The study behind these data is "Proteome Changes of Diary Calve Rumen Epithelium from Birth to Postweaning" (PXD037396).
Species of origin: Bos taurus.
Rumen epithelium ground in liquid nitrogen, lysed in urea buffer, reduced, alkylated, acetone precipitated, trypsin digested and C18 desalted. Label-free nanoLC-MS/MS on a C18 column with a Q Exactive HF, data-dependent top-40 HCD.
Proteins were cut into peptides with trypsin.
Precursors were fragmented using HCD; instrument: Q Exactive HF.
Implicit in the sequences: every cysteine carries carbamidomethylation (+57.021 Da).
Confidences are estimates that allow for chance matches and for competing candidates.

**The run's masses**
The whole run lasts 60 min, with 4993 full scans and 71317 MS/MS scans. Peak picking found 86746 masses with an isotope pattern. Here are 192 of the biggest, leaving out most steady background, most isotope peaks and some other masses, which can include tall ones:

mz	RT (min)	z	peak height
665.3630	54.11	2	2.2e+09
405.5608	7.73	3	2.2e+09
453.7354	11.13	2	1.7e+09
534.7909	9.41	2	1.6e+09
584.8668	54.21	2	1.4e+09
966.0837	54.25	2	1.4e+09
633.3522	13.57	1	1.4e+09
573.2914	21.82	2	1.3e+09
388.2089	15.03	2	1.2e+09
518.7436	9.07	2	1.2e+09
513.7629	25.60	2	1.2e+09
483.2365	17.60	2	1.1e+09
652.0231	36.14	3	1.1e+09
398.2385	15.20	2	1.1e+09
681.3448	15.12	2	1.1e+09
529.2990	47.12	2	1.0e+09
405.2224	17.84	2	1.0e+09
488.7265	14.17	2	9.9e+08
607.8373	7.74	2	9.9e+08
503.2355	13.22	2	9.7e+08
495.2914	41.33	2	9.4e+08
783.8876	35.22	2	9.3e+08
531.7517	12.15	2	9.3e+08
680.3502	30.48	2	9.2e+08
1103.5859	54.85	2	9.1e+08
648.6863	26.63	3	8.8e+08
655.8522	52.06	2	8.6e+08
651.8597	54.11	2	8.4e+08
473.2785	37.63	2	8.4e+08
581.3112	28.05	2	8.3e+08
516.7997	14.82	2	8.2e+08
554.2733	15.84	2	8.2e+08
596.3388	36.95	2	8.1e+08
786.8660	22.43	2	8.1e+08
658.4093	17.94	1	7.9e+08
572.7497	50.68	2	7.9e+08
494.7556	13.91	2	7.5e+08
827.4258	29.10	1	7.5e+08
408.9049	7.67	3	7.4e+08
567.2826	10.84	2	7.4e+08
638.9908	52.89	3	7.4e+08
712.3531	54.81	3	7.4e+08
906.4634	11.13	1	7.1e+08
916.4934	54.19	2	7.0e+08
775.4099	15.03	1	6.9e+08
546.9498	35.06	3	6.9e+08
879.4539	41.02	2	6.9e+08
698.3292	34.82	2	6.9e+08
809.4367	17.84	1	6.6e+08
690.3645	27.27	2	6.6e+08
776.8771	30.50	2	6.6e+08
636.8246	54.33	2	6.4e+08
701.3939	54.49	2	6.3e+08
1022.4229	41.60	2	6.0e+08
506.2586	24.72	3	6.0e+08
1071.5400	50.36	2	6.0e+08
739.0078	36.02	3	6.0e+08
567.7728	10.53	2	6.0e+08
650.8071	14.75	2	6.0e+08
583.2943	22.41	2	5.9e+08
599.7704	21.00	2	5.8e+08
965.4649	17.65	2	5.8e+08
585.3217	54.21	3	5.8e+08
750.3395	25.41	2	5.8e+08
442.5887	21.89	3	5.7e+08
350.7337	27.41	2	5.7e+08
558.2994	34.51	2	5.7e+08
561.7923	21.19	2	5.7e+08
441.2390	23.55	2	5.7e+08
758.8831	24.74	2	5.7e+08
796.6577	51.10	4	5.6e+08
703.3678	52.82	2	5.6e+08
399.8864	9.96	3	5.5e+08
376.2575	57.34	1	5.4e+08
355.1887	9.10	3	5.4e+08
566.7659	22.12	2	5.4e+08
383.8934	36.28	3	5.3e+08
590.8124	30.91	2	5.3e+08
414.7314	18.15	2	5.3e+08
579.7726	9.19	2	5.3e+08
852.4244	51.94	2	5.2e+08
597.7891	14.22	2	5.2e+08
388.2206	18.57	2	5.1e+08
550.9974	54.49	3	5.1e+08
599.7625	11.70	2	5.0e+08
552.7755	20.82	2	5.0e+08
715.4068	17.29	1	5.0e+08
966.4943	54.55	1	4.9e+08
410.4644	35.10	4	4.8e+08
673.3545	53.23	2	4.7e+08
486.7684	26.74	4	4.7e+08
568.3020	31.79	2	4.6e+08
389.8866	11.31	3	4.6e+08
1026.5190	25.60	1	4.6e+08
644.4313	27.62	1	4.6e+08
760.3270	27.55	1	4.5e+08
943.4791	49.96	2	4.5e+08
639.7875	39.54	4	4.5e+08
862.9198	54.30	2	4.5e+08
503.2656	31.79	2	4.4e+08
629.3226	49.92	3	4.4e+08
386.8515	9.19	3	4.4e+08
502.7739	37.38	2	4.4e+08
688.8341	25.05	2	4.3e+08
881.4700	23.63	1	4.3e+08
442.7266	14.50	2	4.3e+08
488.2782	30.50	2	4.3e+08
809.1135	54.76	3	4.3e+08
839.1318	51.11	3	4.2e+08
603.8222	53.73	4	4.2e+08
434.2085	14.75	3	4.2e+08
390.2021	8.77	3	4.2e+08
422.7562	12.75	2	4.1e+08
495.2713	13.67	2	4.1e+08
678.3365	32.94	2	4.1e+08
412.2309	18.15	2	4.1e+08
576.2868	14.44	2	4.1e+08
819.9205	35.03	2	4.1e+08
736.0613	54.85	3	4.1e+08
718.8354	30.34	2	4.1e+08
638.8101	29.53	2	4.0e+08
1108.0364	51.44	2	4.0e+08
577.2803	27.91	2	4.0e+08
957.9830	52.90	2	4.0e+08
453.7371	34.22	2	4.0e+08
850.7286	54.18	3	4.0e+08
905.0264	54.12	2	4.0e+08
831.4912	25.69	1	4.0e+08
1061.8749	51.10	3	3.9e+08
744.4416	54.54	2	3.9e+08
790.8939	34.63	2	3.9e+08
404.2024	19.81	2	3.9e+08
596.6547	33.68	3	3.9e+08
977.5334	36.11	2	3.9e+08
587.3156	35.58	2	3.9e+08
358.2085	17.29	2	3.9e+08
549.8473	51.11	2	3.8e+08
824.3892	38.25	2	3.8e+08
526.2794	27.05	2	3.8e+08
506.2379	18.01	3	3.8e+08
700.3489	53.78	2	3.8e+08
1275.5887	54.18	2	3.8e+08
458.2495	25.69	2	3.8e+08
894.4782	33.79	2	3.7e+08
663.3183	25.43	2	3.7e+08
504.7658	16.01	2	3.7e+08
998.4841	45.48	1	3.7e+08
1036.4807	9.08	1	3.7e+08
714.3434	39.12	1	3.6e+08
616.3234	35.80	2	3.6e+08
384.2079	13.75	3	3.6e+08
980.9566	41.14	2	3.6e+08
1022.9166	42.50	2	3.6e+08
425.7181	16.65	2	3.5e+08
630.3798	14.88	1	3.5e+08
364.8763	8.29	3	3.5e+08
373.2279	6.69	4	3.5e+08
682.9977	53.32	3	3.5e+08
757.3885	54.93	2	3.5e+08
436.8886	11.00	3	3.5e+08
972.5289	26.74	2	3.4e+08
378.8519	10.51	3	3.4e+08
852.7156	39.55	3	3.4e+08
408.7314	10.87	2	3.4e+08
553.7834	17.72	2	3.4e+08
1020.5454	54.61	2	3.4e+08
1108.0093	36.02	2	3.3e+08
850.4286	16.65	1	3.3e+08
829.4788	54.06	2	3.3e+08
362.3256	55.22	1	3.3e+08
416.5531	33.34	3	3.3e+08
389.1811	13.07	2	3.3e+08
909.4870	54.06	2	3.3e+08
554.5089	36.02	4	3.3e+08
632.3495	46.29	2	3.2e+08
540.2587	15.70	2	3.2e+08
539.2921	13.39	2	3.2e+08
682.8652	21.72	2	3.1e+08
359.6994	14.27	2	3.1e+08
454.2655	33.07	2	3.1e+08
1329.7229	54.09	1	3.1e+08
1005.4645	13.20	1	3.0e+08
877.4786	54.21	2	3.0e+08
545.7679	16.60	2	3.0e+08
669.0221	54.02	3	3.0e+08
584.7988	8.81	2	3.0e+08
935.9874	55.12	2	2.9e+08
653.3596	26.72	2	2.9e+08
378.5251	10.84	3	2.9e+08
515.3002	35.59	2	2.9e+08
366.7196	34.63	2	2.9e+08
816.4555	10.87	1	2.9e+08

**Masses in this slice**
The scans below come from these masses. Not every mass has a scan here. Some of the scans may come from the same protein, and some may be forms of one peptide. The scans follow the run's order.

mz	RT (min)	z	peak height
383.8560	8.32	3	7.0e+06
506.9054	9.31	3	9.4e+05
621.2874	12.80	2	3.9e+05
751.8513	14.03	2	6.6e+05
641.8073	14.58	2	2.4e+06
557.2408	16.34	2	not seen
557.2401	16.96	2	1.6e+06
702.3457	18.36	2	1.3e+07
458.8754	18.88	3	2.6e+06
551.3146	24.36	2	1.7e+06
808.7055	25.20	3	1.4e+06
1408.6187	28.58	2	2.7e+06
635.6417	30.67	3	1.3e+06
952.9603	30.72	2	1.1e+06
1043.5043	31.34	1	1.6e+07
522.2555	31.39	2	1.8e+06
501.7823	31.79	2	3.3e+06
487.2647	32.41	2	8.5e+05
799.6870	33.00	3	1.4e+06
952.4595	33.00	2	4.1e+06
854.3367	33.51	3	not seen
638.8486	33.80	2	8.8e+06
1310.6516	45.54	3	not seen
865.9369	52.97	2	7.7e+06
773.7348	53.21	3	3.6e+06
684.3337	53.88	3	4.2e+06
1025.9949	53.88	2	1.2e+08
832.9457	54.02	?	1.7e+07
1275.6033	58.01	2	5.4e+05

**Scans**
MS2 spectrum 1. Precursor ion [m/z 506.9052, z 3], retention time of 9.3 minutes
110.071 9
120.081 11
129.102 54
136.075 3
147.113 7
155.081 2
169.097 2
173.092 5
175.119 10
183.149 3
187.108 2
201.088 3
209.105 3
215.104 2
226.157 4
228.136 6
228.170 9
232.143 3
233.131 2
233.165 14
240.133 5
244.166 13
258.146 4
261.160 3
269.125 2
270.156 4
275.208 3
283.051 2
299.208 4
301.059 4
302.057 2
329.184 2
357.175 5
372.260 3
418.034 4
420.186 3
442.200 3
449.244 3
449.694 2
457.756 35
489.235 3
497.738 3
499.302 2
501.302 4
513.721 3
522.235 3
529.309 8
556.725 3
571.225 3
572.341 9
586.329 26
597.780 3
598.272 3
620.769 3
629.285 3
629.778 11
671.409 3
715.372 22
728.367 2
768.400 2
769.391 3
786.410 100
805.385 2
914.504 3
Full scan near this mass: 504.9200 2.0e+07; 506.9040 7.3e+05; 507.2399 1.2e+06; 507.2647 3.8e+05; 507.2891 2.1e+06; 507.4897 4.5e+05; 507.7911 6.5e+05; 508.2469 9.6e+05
Fragment matches: 147.113 -> y1 +K, 275.208 -> y2 +K, 499.302 -> y4 +SH, 728.367 -> y6 +NN[Deamidated], 629.778 -> y11++, 420.186 -> y11+++, 261.160 -> b2 +IF, 129.102 -> y1-H2O, 620.769 -> y11-H2O++, 233.165 -> a2, 110.071 -> imm. H, 120.081 -> imm. F
Top hit: IFP[Oxidation]GNMDNN[Deamidated]SHKK (30%); else IFPGNM[Oxidation]DNN[Deamidated]SHKK (15%); else IFPGNM[Oxidation]DN[Deamidated]NSHKK (5%); else other (50%)

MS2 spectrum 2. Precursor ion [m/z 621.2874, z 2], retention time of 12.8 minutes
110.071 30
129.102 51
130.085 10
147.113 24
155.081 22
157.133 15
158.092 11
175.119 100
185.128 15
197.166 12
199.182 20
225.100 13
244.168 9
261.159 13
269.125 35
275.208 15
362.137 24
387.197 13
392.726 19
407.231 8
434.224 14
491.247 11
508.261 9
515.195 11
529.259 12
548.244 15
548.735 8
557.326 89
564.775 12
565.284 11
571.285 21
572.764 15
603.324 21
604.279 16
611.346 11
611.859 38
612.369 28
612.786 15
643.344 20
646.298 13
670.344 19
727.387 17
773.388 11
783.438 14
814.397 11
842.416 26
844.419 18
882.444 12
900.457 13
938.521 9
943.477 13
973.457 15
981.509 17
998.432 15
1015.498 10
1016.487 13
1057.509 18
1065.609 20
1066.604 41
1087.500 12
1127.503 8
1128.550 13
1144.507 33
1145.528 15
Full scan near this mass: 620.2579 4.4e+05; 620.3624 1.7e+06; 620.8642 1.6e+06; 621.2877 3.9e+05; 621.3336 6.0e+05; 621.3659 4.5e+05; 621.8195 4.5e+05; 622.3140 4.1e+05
Fragment matches: 147.113 -> y1 +K, 275.208 -> y2 +K, 727.387 -> y6, 842.416 -> y7 +D, 973.457 -> y8 +M, 1087.500 -> y9 +N, 1144.507 -> y10 +G, 572.764 -> y10++, 155.081 -> b2 +PG, 269.125 -> b3 +N, 515.195 -> b5 +MD, 548.244 -> b10++, 129.102 -> y1-H2O, 130.085 -> y1-NH3, 1127.503 -> y10-NH3, 110.071 -> imm. H
Top hit: PGNMDNNSHKK (99%)

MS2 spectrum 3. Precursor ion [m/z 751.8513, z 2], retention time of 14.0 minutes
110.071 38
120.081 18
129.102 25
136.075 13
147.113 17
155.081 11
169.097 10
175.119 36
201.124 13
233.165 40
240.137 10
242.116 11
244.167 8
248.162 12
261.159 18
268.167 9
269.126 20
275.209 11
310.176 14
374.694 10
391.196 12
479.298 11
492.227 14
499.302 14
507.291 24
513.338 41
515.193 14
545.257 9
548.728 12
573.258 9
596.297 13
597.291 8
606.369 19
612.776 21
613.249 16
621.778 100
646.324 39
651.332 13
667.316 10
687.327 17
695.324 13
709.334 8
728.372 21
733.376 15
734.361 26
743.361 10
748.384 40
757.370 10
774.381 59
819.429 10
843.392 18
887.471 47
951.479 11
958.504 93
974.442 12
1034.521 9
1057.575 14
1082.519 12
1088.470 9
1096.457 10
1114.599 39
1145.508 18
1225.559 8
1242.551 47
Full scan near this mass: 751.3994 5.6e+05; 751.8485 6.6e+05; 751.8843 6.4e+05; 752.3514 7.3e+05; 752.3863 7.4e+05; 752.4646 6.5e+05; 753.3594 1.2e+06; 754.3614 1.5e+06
Fragment matches: 147.113 -> y1 +K, 275.209 -> y2 +K, 499.302 -> y4 +SH, 728.372 -> y6 +NN[Deamidated], 843.392 -> y7 +D, 974.442 -> y8 +M, 1088.470 -> y9 +N, 1145.508 -> y10 +G, 573.258 -> y10++, 1242.551 -> y11 +P, 621.778 -> y11++, 695.324 -> y12++ +F, 261.159 -> b2 +IF, 129.102 -> y1-H2O, 612.776 -> y11-H2O++, 233.165 -> a2, 269.126 -> internal PGN, 515.193 -> internal PGNMD, 110.071 -> imm. H, 120.081 -> imm. F
Top hit: IFPGNMDNN[Deamidated]SHKK (75%); else IFPGNMDN[Deamidated]NSHKK (25%)

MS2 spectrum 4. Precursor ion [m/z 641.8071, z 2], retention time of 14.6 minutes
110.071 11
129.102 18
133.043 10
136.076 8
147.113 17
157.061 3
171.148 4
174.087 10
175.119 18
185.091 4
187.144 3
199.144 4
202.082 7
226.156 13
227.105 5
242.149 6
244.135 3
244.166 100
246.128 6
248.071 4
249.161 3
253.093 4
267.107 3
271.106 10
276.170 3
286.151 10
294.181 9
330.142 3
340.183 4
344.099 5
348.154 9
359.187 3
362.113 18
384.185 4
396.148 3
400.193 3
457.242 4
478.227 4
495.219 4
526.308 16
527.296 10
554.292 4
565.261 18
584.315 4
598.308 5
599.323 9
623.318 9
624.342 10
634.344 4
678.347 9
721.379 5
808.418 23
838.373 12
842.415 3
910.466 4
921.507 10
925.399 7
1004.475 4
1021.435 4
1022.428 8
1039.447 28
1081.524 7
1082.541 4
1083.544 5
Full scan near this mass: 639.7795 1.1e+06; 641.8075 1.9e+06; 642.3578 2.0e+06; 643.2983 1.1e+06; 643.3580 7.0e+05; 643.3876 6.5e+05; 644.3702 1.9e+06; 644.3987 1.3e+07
Fragment matches: 147.113 -> y1 +K, 244.166 -> y2 +P, 359.187 -> y3 +D, 634.344 -> y5 +FK, 721.379 -> y6 +S, 808.418 -> y7 +S, 921.507 -> y8 +I, 1081.524 -> y9 +C, 202.082 -> b2 +NS, 362.113 -> b3 +C, 1039.447 -> b9, 129.102 -> y1-H2O, 226.156 -> y2-H2O, 344.099 -> b3-H2O, 1021.435 -> b9-H2O, 1022.428 -> b9-NH3, 174.087 -> a2, 248.071 -> internal SC, 276.170 -> internal FK, 478.227 -> internal SFKD, 133.043 -> imm. C(cam)
Top hit: NSCISSFKDPK (99%)

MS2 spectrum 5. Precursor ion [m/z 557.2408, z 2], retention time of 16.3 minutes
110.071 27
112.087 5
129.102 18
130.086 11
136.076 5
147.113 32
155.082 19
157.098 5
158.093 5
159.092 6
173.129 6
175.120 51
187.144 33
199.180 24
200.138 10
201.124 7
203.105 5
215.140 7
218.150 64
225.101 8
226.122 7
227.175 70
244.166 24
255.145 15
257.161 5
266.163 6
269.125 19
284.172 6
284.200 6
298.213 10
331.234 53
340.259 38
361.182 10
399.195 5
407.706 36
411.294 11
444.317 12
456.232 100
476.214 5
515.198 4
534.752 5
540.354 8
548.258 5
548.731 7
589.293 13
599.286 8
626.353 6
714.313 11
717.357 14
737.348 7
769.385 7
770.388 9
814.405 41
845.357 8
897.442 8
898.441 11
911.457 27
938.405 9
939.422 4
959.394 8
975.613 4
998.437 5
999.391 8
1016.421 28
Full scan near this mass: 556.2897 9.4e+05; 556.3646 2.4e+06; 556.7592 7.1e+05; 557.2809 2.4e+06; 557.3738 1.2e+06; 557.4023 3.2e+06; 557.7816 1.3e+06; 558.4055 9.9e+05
Relative to scan 2, this peptide measures about 128.09 Da lighter. Recurring here: scan 2's b2, b3, b5 and y1. Moved by the same mass: that scan's y6 to 599.286 (y5 here), y7 to 714.313 (y6 here), y8 to 845.357 (y7 here), y9 to 959.394 (y8 here), y10 to 1016.421 (y9 here).
Fragment matches: 147.113 -> y1 +K, 284.172 -> y2 +H, 599.286 -> y5 +NNS, 714.313 -> y6 +D, 845.357 -> y7 +M, 959.394 -> y8 +N, 1016.421 -> y9 +G, 155.082 -> b2 +PG, 269.125 -> b3 +N, 515.198 -> b5 +MD, 129.102 -> y1-H2O, 130.086 -> y1-NH3, 266.163 -> y2-H2O, 999.391 -> y9-NH3, 548.731 -> prec-NH3++, 110.071 -> imm. H
Top hit: PGNMDNNSHK (99%)

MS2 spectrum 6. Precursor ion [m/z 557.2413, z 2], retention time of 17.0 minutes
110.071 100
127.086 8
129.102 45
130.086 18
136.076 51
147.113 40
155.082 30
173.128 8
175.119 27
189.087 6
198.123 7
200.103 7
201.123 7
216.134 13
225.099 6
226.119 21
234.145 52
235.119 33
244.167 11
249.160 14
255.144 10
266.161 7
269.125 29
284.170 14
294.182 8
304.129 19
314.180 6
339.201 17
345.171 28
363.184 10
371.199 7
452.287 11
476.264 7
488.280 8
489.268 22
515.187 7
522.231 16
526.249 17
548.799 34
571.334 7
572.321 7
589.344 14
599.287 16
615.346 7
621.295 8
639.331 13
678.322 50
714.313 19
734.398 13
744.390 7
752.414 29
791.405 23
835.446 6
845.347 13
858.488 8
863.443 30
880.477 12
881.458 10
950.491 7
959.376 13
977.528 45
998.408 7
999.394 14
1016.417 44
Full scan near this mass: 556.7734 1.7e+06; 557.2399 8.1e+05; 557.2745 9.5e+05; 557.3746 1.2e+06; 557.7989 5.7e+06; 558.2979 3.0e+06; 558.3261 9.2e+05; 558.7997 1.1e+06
Same precursor as scan 5. The peaks in common include that scan's b3, b5, y1, y2, y5, y6, y7 and y9.
Fragment matches: 147.113 -> y1 +K, 284.170 -> y2 +H, 371.199 -> y3 +S, 599.287 -> y5 +NN, 714.313 -> y6 +D, 845.347 -> y7 +M, 1016.417 -> y9 +GN, 155.082 -> b2 +PG, 269.125 -> b3 +N, 515.187 -> b5 +MD, 129.102 -> y1-H2O, 130.086 -> y1-NH3, 266.161 -> y2-H2O, 998.408 -> y9-H2O, 999.394 -> y9-NH3, 127.086 -> a2, 110.071 -> imm. H
Top hit: PGNMDNNSHK (99%)

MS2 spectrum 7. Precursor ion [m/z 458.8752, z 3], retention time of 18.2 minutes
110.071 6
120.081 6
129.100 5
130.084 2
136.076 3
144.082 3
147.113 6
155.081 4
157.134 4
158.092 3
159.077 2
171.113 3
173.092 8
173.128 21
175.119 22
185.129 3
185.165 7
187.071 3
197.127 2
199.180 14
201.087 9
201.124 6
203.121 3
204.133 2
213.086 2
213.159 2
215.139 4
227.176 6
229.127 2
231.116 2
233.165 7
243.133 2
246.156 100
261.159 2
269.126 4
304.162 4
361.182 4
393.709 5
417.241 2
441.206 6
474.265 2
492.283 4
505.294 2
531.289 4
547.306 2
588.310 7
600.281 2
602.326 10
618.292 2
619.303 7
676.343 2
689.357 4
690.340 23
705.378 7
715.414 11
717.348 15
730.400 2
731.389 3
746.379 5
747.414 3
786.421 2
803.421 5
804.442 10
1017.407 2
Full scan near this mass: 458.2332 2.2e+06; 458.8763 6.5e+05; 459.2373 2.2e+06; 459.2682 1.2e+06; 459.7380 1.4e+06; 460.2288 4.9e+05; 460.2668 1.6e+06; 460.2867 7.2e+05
Fragment matches: 147.113 -> y1 +K, 600.281 -> y5, 1017.407 -> y9, 261.159 -> b2 +IF, 130.084 -> y1-NH3, 233.165 -> a2, 110.071 -> imm. H, 120.081 -> imm. F
Top hit: IFPGNMDN[Deamidated]NSHK (20%); else IFPGNMDNN[Deamidated]SHK (10%); else other (70%)

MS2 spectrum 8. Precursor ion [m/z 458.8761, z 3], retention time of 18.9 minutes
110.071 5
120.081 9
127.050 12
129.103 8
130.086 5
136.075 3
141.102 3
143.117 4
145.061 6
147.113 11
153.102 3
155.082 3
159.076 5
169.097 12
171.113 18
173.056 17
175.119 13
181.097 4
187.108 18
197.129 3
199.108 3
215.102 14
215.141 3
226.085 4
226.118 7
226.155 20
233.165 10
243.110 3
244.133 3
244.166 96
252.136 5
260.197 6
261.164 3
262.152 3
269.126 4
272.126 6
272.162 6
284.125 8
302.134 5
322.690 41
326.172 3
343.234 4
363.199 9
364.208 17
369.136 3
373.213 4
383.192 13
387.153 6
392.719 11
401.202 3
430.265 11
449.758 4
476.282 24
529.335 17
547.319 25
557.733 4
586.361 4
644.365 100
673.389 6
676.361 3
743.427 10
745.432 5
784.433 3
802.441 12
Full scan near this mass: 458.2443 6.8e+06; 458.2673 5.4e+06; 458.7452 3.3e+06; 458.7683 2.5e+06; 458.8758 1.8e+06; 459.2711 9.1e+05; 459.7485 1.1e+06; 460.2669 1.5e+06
Fragment matches: -
Top hit: no peptide assigned

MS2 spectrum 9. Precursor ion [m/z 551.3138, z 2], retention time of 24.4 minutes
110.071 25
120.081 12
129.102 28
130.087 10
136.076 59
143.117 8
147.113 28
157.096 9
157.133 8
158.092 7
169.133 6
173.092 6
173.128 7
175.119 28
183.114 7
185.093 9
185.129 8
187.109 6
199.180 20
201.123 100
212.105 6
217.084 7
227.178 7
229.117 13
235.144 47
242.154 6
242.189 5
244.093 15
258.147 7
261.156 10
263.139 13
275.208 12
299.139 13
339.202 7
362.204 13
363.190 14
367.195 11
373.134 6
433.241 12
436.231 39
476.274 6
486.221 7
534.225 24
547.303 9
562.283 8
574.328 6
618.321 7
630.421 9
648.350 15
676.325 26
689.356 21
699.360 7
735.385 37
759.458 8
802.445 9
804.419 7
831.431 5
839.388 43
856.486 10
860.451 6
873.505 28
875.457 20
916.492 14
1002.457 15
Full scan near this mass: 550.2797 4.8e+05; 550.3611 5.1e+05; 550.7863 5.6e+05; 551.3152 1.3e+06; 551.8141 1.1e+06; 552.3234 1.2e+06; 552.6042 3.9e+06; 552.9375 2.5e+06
Fragment matches: 147.113 -> y1 +K, 275.208 -> y2 +K, 630.421 -> y5 +ELL, 759.458 -> y6 +E, 873.505 -> y7 +N, 229.117 -> b2 +DL, 129.102 -> y1-H2O, 130.087 -> y1-NH3, 856.486 -> y7-NH3, 201.123 -> a2, 373.134 -> internal NEE, 486.221 -> internal LNEE
Top hit: DLNEELLKK (99%)

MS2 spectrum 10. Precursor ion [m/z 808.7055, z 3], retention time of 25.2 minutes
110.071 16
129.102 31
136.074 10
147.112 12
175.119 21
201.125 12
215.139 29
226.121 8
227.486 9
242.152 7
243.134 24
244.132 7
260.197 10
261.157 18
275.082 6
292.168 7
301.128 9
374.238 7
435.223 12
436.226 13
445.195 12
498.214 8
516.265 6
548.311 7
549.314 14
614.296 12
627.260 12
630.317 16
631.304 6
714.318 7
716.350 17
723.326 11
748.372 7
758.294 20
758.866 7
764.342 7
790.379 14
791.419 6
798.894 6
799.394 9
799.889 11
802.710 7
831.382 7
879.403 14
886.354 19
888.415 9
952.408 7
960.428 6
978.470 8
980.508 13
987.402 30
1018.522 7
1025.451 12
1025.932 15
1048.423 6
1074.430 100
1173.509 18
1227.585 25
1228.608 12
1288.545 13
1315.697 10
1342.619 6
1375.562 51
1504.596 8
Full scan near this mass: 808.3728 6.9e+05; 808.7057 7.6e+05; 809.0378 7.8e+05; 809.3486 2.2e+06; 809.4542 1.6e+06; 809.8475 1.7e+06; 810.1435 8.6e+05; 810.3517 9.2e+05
Fragment matches: 147.112 -> y1 +K, 261.157 -> y2 +N, 374.238 -> y3 +I, 748.372 -> y6 +VCD, 879.403 -> y7 +M, 978.470 -> y8 +V, 758.866 -> y14++, 292.168 -> b2 +KY, 723.326 -> b13++, 1025.451 -> b18++, 129.102 -> y1-H2O, 244.132 -> y2-NH3, 516.265 -> b4-H2O, 445.195 -> b7-H2O++, 714.318 -> b13-H2O++, 764.342 -> b14-NH3++, 802.710 -> prec-NH3+++, 110.071 -> imm. H, 136.074 -> imm. Y
Top hit: KYQNEEDSLGGSHVMVCDINK as its M+1 isotope (85%); else other (15%)

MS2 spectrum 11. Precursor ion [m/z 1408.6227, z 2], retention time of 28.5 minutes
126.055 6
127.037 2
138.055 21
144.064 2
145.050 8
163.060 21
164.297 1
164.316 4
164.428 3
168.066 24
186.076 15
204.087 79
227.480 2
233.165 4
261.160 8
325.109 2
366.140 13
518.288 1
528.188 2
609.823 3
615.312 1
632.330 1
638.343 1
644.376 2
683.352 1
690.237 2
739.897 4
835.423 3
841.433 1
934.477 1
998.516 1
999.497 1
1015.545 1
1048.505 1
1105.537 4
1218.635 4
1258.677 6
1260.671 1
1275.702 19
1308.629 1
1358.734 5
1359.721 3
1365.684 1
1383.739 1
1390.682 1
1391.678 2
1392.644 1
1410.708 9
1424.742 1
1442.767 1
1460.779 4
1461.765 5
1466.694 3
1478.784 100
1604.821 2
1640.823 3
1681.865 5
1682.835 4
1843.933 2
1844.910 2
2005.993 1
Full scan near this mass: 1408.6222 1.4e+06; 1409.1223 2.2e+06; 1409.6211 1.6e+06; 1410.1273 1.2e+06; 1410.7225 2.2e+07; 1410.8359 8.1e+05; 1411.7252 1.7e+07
Fragment matches: 518.288 -> y5, 632.330 -> y6 +N, 1015.545 -> y10, 261.160 -> b2 +IF, 644.376 -> b6, 615.312 -> y6-NH3, 233.165 -> a2, 138.055 -> HexNAc fragment oxonium, 144.064 -> HexNAc fragment oxonium, 168.066 -> HexNAc-2H2O oxonium, 186.076 -> HexNAc-H2O oxonium, 204.087 -> HexNAc oxonium, 366.140 -> HexHexNAc oxonium, 528.188 -> Hex2HexNAc oxonium, 739.897 -> Y1++, 841.433 -> Y2++, 1275.702 -> Y0, 1478.784 -> Y1, 1681.865 -> Y2
Top hit: IFIGNVN[Glycan:HexNAc2Hex7]NSGLK (90%)

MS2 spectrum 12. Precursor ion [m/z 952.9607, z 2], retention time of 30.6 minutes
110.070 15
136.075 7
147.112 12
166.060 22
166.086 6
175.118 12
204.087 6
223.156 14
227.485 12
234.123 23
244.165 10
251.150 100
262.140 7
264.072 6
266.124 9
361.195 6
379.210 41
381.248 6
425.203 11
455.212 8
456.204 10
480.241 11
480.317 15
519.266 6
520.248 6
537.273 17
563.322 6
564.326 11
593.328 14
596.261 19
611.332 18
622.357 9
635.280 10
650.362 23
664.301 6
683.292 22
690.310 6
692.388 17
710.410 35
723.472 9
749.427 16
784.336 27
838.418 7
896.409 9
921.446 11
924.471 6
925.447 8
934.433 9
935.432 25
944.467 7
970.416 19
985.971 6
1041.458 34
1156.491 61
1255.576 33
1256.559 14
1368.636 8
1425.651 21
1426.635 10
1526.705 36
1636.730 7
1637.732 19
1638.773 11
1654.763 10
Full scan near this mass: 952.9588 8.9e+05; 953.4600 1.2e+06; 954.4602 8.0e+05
Fragment matches: 147.112 -> y1 +K, 262.140 -> y2 +D, 425.203 -> y3 +Y, 596.261 -> y5 +GN, 683.292 -> y6 +S, 784.336 -> y7 +T, 970.416 -> y8 +W, 1041.458 -> y9 +A, 1156.491 -> y10 +N[Deamidated], 1255.576 -> y11 +V, 1368.636 -> y12 +I, 1425.651 -> y13 +G, 1526.705 -> y14 +T, 1654.763 -> y15 +Q, 896.409 -> y16++ +H, 251.150 -> b2 +LH, 379.210 -> b3 +Q, 537.273 -> b5 +TG, 650.362 -> b6 +I, 749.427 -> b7 +V, 1636.730 -> y15-H2O, 1637.732 -> y15-NH3, 361.195 -> b3-H2O, 519.266 -> b5-H2O, 520.248 -> b5-NH3, 223.156 -> a2, 266.124 -> internal HQ, 110.070 -> imm. H, 136.075 -> imm. Y
Top hit: LHQTGIVN[Deamidated]AWTSGNYDK (99%)

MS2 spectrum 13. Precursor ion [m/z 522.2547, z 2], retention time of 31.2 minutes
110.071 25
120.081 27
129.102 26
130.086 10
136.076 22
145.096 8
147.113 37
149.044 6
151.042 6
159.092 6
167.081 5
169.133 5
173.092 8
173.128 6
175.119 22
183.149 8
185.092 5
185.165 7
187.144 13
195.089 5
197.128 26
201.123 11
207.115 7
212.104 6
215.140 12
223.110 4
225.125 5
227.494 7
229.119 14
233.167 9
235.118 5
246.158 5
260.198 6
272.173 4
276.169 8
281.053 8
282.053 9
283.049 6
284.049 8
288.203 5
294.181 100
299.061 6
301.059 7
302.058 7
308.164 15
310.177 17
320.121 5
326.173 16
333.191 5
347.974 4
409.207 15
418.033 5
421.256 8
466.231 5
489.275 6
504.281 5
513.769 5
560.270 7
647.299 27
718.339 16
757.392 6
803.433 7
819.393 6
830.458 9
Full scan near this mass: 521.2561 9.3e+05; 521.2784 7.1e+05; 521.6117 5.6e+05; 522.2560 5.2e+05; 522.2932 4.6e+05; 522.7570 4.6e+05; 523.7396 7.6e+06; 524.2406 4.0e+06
Fragment matches: 147.113 -> y1 +K, 310.177 -> y2 +Y, 560.270 -> y4 +SY, 647.299 -> y5 +S, 718.339 -> y6 +A, 819.393 -> y7 +T, 225.125 -> b2 +[Gln->pyro-Glu]-QI, 326.173 -> b3 +T, 129.102 -> y1-H2O, 130.086 -> y1-NH3, 207.115 -> b2-H2O, 308.164 -> b3-H2O, 466.231 -> b5-H2O, 197.128 -> a2, 136.076 -> imm. Y
Top hit: [Gln->pyro-Glu]-QITASSYYK (99%)

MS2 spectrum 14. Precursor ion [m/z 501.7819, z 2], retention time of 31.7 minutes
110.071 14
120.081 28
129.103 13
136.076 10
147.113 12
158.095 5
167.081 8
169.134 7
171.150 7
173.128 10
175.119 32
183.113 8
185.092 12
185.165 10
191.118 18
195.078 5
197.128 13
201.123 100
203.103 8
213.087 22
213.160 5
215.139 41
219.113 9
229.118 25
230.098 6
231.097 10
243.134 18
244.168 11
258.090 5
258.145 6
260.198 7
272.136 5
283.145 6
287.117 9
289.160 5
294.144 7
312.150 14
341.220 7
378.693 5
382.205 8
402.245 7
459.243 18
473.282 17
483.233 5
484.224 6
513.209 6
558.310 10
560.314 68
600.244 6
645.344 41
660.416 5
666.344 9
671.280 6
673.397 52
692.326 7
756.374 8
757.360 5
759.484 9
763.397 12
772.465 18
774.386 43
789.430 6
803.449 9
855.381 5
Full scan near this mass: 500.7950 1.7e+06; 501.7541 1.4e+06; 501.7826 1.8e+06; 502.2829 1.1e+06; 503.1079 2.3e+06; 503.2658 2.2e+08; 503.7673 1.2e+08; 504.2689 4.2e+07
Fragment matches: 175.119 -> y1 +R, 289.160 -> y2 +N, 402.245 -> y3 +L, 473.282 -> y4 +A, 560.314 -> y5 +S, 673.397 -> y6 +L, 772.465 -> y7 +V, 231.097 -> b2 +ET, 158.095 -> y1-NH3, 272.136 -> y2-NH3, 213.087 -> b2-H2O, 203.103 -> a2
Top hit: ETVLSALNR (99%)

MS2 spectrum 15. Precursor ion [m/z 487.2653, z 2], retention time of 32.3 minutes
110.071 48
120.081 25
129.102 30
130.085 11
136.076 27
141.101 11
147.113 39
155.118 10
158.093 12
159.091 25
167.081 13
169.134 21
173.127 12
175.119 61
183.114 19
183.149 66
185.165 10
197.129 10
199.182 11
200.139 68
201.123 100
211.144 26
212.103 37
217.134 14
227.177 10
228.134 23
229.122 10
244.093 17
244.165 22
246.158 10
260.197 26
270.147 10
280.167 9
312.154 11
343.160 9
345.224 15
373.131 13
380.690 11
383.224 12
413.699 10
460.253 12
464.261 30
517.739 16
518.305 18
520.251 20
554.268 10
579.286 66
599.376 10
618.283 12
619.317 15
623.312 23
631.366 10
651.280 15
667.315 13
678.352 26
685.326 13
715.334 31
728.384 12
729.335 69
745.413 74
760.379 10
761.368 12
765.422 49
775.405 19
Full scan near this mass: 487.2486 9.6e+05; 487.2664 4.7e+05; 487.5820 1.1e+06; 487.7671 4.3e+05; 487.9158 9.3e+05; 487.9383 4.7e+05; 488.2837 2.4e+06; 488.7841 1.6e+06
Compared with scan 9, this peptide measures about 128.10 Da lighter. The peaks in common include scan 9's b2 and y1. Shifted by that mass: that scan's y6 to 631.366 (y5 here), y7 to 745.413 (y6 here).
Fragment matches: 147.113 -> y1 +K, 260.197 -> y2 +L, 631.366 -> y5 +EEL, 745.413 -> y6 +N, 229.122 -> b2 +DL, 343.160 -> b3 +N, 129.102 -> y1-H2O, 130.085 -> y1-NH3, 728.384 -> y6-NH3, 201.123 -> a2
Top hit: DLNEELLK (95%)

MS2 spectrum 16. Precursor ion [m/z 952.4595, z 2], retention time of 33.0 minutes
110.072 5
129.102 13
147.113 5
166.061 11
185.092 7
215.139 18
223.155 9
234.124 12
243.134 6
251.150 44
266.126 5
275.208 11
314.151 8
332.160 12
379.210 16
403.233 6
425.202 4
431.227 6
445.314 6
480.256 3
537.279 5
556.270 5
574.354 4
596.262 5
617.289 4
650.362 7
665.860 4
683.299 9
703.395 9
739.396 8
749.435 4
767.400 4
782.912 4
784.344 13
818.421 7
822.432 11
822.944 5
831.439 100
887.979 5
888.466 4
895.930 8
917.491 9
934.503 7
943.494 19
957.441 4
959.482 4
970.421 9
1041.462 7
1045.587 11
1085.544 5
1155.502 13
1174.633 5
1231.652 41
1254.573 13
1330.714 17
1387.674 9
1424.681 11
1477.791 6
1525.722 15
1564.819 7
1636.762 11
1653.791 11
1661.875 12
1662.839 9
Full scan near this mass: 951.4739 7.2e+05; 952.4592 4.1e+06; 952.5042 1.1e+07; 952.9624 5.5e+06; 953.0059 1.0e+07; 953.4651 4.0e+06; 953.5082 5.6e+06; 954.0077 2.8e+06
Relative to scan 12, the neutral mass is about 1.00 Da lighter. Shared peaks include scan 12's b7, y1, y3, y5, y6, y7, y8 and y9. Moved by the same mass: scan 12's y10 to 1155.502, y11 to 1254.573, y14 to 1525.722, y15 to 1653.791.
Fragment matches: 147.113 -> y1 +K, 425.202 -> y3 +YD, 596.262 -> y5 +GN, 683.299 -> y6 +S, 784.344 -> y7 +T, 970.421 -> y8 +W, 1041.462 -> y9 +A, 1155.502 -> y10 +N, 1254.573 -> y11 +V, 1424.681 -> y13 +GI, 1525.722 -> y14 +T, 1653.791 -> y15 +Q, 895.930 -> y16++ +H, 251.150 -> b2 +LH, 379.210 -> b3 +Q, 480.256 -> b4 +T, 537.279 -> b5 +G, 650.362 -> b6 +I, 749.435 -> b7 +V, 934.503 -> b9 +NA, 129.102 -> y1-H2O, 1636.762 -> y15-NH3, 917.491 -> b9-NH3, 223.155 -> a2, 110.072 -> imm. H
Top hit: LHQTGIVNAWTSGNYDK (90%)

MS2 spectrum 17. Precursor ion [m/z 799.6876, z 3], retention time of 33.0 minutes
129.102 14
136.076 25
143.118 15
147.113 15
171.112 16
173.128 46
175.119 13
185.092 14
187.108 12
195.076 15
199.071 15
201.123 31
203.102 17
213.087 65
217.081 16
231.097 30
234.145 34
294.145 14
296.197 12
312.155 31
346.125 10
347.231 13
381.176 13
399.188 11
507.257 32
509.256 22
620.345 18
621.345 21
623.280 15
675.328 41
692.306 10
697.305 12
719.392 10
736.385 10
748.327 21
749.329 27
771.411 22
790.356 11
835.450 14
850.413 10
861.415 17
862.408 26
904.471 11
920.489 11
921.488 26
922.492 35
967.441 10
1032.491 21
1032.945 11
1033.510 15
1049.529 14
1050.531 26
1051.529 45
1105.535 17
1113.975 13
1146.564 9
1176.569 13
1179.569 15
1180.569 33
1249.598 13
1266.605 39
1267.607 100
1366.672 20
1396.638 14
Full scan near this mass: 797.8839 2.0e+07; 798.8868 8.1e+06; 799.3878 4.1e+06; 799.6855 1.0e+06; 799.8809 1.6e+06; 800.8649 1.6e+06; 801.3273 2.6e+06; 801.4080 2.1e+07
Fragment matches: 147.113 -> y1 +K, 234.145 -> y2 +S, 675.328 -> y7, 790.356 -> y8 +D, 1113.975 -> y20++, 171.112 -> b2 +VA, 129.102 -> y1-H2O, 143.118 -> a2, 136.076 -> imm. Y
Top hit: VAYGDDGVTWTEYKDPGASESK and a sodium ion in place of a proton (+21.982 Da), position not fixed by the fragments (40%); else other (60%)

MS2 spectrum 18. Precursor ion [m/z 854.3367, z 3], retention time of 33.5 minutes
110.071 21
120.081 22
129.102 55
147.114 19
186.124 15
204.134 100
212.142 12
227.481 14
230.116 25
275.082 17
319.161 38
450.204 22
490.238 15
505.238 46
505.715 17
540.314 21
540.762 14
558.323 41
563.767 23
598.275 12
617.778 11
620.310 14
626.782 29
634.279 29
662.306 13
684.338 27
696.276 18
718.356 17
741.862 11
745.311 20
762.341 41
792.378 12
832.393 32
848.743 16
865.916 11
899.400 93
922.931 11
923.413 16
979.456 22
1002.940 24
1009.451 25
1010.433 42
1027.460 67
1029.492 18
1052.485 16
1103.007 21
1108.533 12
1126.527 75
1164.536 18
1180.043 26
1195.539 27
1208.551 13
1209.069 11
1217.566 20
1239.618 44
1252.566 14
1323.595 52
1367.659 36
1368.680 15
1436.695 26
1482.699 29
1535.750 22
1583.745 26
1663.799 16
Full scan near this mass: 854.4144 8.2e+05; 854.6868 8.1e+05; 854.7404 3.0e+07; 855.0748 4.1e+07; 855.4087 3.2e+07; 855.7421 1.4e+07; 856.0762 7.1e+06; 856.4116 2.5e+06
Fragment matches: -
Top hit: none found

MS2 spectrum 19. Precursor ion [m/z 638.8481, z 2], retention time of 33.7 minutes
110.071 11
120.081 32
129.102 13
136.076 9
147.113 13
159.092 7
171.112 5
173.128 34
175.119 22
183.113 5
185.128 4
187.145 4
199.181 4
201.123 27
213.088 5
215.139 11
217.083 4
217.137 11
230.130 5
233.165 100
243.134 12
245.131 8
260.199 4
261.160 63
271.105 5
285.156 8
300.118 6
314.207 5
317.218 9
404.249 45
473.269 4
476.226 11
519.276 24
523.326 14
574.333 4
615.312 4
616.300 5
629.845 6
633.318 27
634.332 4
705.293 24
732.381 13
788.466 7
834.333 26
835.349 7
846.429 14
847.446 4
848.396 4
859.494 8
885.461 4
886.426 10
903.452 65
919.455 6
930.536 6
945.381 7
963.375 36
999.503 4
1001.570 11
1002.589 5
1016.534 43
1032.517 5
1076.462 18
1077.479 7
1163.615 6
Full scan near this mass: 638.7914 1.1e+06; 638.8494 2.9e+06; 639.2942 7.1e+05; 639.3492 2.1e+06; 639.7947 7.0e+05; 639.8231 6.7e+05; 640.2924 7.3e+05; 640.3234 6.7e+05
Fragment matches: 147.113 -> y1 +K, 260.199 -> y2 +L, 317.218 -> y3 +G, 404.249 -> y4 +S, 519.276 -> y5 +N[Deamidated], 633.318 -> y6 +N, 732.381 -> y7 +V, 846.429 -> y8 +N, 903.452 -> y9 +G, 1016.534 -> y10 +I, 1163.615 -> y11 +F, 261.160 -> b2 +IF, 129.102 -> y1-H2O, 615.312 -> y6-H2O, 616.300 -> y6-NH3, 886.426 -> y9-NH3, 233.165 -> a2, 629.845 -> prec-H2O++, 171.112 -> internal IG, 285.156 -> internal IGN, 120.081 -> imm. F
Top hit: IFIGNVNN[Deamidated]SGLK (98%)

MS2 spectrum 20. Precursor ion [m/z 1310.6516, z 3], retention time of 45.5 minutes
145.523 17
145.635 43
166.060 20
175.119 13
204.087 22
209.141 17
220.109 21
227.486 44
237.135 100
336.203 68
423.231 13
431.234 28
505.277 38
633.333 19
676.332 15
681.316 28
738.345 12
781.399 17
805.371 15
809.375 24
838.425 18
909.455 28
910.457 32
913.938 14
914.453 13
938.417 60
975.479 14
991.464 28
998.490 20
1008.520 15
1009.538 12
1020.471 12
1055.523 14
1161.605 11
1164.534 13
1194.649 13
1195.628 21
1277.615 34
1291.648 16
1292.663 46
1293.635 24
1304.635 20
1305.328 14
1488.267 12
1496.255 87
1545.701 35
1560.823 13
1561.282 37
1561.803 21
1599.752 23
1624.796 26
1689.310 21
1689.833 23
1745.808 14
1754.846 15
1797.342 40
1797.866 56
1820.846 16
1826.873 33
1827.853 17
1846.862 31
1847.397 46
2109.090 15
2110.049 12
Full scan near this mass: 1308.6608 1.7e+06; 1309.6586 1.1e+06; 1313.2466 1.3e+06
Fragment matches: -
Top hit: no confident match

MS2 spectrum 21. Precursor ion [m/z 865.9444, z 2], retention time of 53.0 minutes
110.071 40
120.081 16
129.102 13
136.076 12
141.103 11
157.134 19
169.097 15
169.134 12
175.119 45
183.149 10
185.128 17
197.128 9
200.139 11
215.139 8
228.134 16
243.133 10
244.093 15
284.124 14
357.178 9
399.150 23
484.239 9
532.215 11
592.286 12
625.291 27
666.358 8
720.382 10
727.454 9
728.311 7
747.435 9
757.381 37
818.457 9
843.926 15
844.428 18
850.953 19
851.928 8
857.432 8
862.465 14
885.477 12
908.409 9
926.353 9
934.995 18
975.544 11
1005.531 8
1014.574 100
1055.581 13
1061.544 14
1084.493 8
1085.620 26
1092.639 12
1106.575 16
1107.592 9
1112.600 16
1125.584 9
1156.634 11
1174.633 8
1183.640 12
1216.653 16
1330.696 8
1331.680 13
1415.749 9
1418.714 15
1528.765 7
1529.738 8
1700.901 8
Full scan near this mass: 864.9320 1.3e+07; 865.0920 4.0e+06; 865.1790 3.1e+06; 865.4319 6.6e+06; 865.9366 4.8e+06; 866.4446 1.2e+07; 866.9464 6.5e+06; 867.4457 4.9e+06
Fragment matches: 175.119 -> y1 +R, 666.358 -> y5, 1005.531 -> y8 +PLE, 1106.575 -> y9 +T, 228.134 -> b2 +IN, 625.291 -> b5 +LFD[Cation:Na], 200.139 -> a2, 857.432 -> prec-NH3++, 120.081 -> imm. F, 136.076 -> imm. Y
Top hit: INLFDTPLETQYVR + a sodium ion in place of a proton (+21.982 Da) (site open) (40%); else other (60%)

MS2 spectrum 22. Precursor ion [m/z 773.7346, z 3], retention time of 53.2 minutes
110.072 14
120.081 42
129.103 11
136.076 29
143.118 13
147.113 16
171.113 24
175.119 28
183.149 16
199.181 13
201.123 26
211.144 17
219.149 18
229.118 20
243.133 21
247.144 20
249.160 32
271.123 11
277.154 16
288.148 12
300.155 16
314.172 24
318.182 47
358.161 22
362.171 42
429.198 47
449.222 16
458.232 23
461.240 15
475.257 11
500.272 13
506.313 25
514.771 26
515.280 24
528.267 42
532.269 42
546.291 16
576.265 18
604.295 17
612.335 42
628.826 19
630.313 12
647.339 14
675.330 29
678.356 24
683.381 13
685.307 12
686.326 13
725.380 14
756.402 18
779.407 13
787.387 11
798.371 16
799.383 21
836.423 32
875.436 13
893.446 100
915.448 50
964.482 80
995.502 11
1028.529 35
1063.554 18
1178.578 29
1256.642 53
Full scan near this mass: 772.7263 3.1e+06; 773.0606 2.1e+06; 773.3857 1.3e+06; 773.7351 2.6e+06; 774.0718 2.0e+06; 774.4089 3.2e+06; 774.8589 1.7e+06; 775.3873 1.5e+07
Fragment matches: 175.119 -> y1 +R, 506.313 -> y4 +IAF, 678.356 -> y6 +GD, 779.407 -> y7 +T, 836.423 -> y8 +G, 893.446 -> y9 +G, 964.482 -> y10 +A, 1063.554 -> y11 +V, 1178.578 -> y12 +D, 288.148 -> b2 +MR, 532.269 -> b4 +PF, 787.387 -> b7 +PGT, 915.448 -> b8 +Q, 458.232 -> b8++, 1028.529 -> b9 +L, 514.771 -> b9++, 1256.642 -> b11 +LD, 628.826 -> b11++, 875.436 -> y9-H2O, 271.123 -> b2-NH3, 449.222 -> b8-H2O++, 143.118 -> internal VA-CO, 171.113 -> internal VA, 201.123 -> internal LD-CO, 229.118 -> internal LD, 300.155 -> internal DIA, 120.081 -> imm. F
Top hit: MRPFPGTQLLDVAGGTGDIAFR (99%)

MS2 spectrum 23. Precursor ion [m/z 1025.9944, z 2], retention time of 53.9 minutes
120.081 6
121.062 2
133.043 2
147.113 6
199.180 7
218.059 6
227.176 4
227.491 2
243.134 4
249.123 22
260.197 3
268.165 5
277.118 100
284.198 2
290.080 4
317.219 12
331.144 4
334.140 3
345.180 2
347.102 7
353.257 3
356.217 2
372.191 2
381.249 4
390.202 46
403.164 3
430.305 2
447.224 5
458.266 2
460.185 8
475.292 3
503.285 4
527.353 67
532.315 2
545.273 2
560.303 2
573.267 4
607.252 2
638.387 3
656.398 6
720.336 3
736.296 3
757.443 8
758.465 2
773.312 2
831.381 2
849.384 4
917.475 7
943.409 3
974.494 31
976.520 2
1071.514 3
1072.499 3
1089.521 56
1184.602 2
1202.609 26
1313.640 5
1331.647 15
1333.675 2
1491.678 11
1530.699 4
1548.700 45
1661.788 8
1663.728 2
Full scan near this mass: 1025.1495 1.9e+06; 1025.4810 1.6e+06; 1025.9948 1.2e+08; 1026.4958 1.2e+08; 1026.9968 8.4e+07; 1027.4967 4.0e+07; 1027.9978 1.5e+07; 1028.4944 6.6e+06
Fragment matches: 147.113 -> y1 +K, 260.197 -> y2 +L, 317.219 -> y3 +G, 430.305 -> y4 +L, 527.353 -> y5 +P, 656.398 -> y6 +E, 757.443 -> y7 +T, 917.475 -> y8 +C, 974.494 -> y9 +G, 1089.521 -> y10 +N[Deamidated], 1202.609 -> y11 +L, 1331.647 -> y12 +E, 1491.678 -> y13 +C, 1548.700 -> y14 +G, 1661.788 -> y15 +L, 277.118 -> b2 +FE, 390.202 -> b3 +L, 503.285 -> b4 +L, 560.303 -> b5 +G, 720.336 -> b6 +C, 849.384 -> b7 +E, 638.387 -> y6-H2O, 1071.514 -> y10-H2O, 1072.499 -> y10-NH3, 1184.602 -> y11-H2O, 1313.640 -> y12-H2O, 1530.699 -> y14-H2O, 372.191 -> b3-H2O, 249.123 -> a2, 475.292 -> a4, 532.315 -> a5, 199.180 -> internal LL-CO, 218.059 -> internal GC, 227.176 -> internal LL, 243.134 -> internal EL, 268.165 -> internal PLG, 284.198 -> internal LLG, 290.080 -> internal CE, 331.144 -> internal LGC, 347.102 -> internal GCE, 356.217 -> internal ELL, 381.249 -> internal PLGL, 403.164 -> internal CEL, 460.185 -> internal LGCE, 120.081 -> imm. F, 133.043 -> imm. C(cam)
Top hit: FELLGCELN[Deamidated]GCTEPLGLK (99%)

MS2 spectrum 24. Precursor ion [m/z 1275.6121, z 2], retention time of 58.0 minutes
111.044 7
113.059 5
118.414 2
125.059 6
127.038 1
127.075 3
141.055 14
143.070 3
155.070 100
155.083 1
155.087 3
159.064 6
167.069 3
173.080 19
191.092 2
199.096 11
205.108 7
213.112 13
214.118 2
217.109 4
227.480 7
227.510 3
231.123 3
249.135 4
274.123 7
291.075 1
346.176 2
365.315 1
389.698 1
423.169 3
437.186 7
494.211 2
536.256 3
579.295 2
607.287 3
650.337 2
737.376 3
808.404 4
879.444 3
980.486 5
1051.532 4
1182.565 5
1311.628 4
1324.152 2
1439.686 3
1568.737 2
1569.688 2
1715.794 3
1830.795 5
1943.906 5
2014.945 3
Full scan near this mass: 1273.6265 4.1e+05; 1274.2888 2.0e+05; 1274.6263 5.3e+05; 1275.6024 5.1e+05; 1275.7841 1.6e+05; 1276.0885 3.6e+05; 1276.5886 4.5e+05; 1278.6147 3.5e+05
Fragment matches: 650.337 -> y6, 737.376 -> y7 +S, 808.404 -> y8 +A, 879.444 -> y9 +A, 980.486 -> y10 +T, 1051.532 -> y11 +A, 1182.565 -> y12 +M, 1311.628 -> y13 +E, 1439.686 -> y14 +K, 1568.737 -> y15 +E, 1715.794 -> y16 +F, 1943.906 -> y18 +LD, 2014.945 -> y19 +A, 274.123 -> b2 +LC, 437.186 -> b3 +Y, 536.256 -> b4 +V, 607.287 -> b5 +A, 579.295 -> a5, 423.169 -> internal CYV
Top hit: LCYVALDFEKEMATAASSSSLEK (75%); else other (25%)

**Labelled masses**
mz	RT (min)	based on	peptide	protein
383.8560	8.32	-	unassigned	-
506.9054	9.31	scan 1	IFP[Oxidation]GNMDNN[Deamidated]SHKK (only a guess)	MFGE8, if the peptide is right
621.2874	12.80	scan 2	PGNMDNNSHKK	MFGE8
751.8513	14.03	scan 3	IFPGNMDNN[Deamidated]SHKK (site uncertain)	MFGE8
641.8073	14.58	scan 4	NSCISSFKDPK	LCP1
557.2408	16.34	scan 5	PGNMDNNSHK	MFGE8
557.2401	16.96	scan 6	PGNMDNNSHK	MFGE8
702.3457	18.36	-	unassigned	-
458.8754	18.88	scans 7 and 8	IFPGNMDN[Deamidated]NSHK (only a guess)	MFGE8, if the peptide is right
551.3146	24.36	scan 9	DLNEELLKK	CBR4
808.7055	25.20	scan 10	KYQNEEDSLGGSHVMVCDINK as its M+1 isotope	COQ5
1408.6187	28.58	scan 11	IFIGNVN[Glycan:HexNAc2Hex7]NSGLK	MFGE8
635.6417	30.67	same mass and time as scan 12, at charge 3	LHQTGIVN[Deamidated]AWTSGNYDK	MFGE8
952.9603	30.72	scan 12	LHQTGIVN[Deamidated]AWTSGNYDK	MFGE8
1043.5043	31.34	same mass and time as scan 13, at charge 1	[Gln->pyro-Glu]-QITASSYYK	MFGE8
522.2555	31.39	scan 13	[Gln->pyro-Glu]-QITASSYYK	MFGE8
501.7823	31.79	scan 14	ETVLSALNR	PDCD6IP
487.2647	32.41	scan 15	DLNEELLK	CBR4
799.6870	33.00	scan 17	VAYGDDGVTWTEYKDPGASESK, carrying a sodium ion in place of a proton (+21.982 Da) at an undetermined site (only a guess)	MFGE8, if the peptide is right
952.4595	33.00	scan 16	LHQTGIVNAWTSGNYDK	MFGE8
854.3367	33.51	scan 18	unassigned	-
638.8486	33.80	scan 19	IFIGNVNN[Deamidated]SGLK	MFGE8
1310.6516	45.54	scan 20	unassigned	-
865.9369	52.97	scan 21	INLFDTPLETQYVR and a sodium ion in place of a proton (+21.982 Da), position not fixed by the fragments (only a guess)	MFGE8, if the peptide is right
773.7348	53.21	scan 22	MRPFPGTQLLDVAGGTGDIAFR	COQ5
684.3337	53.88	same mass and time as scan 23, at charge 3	FELLGCELN[Deamidated]GCTEPLGLK	MFGE8
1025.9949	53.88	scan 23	FELLGCELN[Deamidated]GCTEPLGLK	MFGE8
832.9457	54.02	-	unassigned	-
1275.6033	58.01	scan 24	LCYVALDFEKEMATAASSSSLEK (uncertain)	-

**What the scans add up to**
- Scans 2, 3, 5, 6, 11, 12, 13, 16, 19 and 23: 7 peptides of Lactadherin (MFGE8, Q95114). These scans cover residues 147-163, 221-232, 260-277, 285-293 and 383-395 of its 427 residues. Scans 1, 7, 17 and 21 may belong here too.
- Scans 9 and 15: 2 peptides of 3-oxoacyl-[acyl-carrier-protein] reductase (CBR4, A4IFA7). These scans cover residues 188-196 of its 237 residues.
- Scans 10 and 22: 2 peptides of 2-methoxy-6-polyprenyl-1,4-benzoquinol methylase, mitochondrial (COQ5, Q0P5A2). These scans cover residues 102-123 and 154-174 of its 330 residues.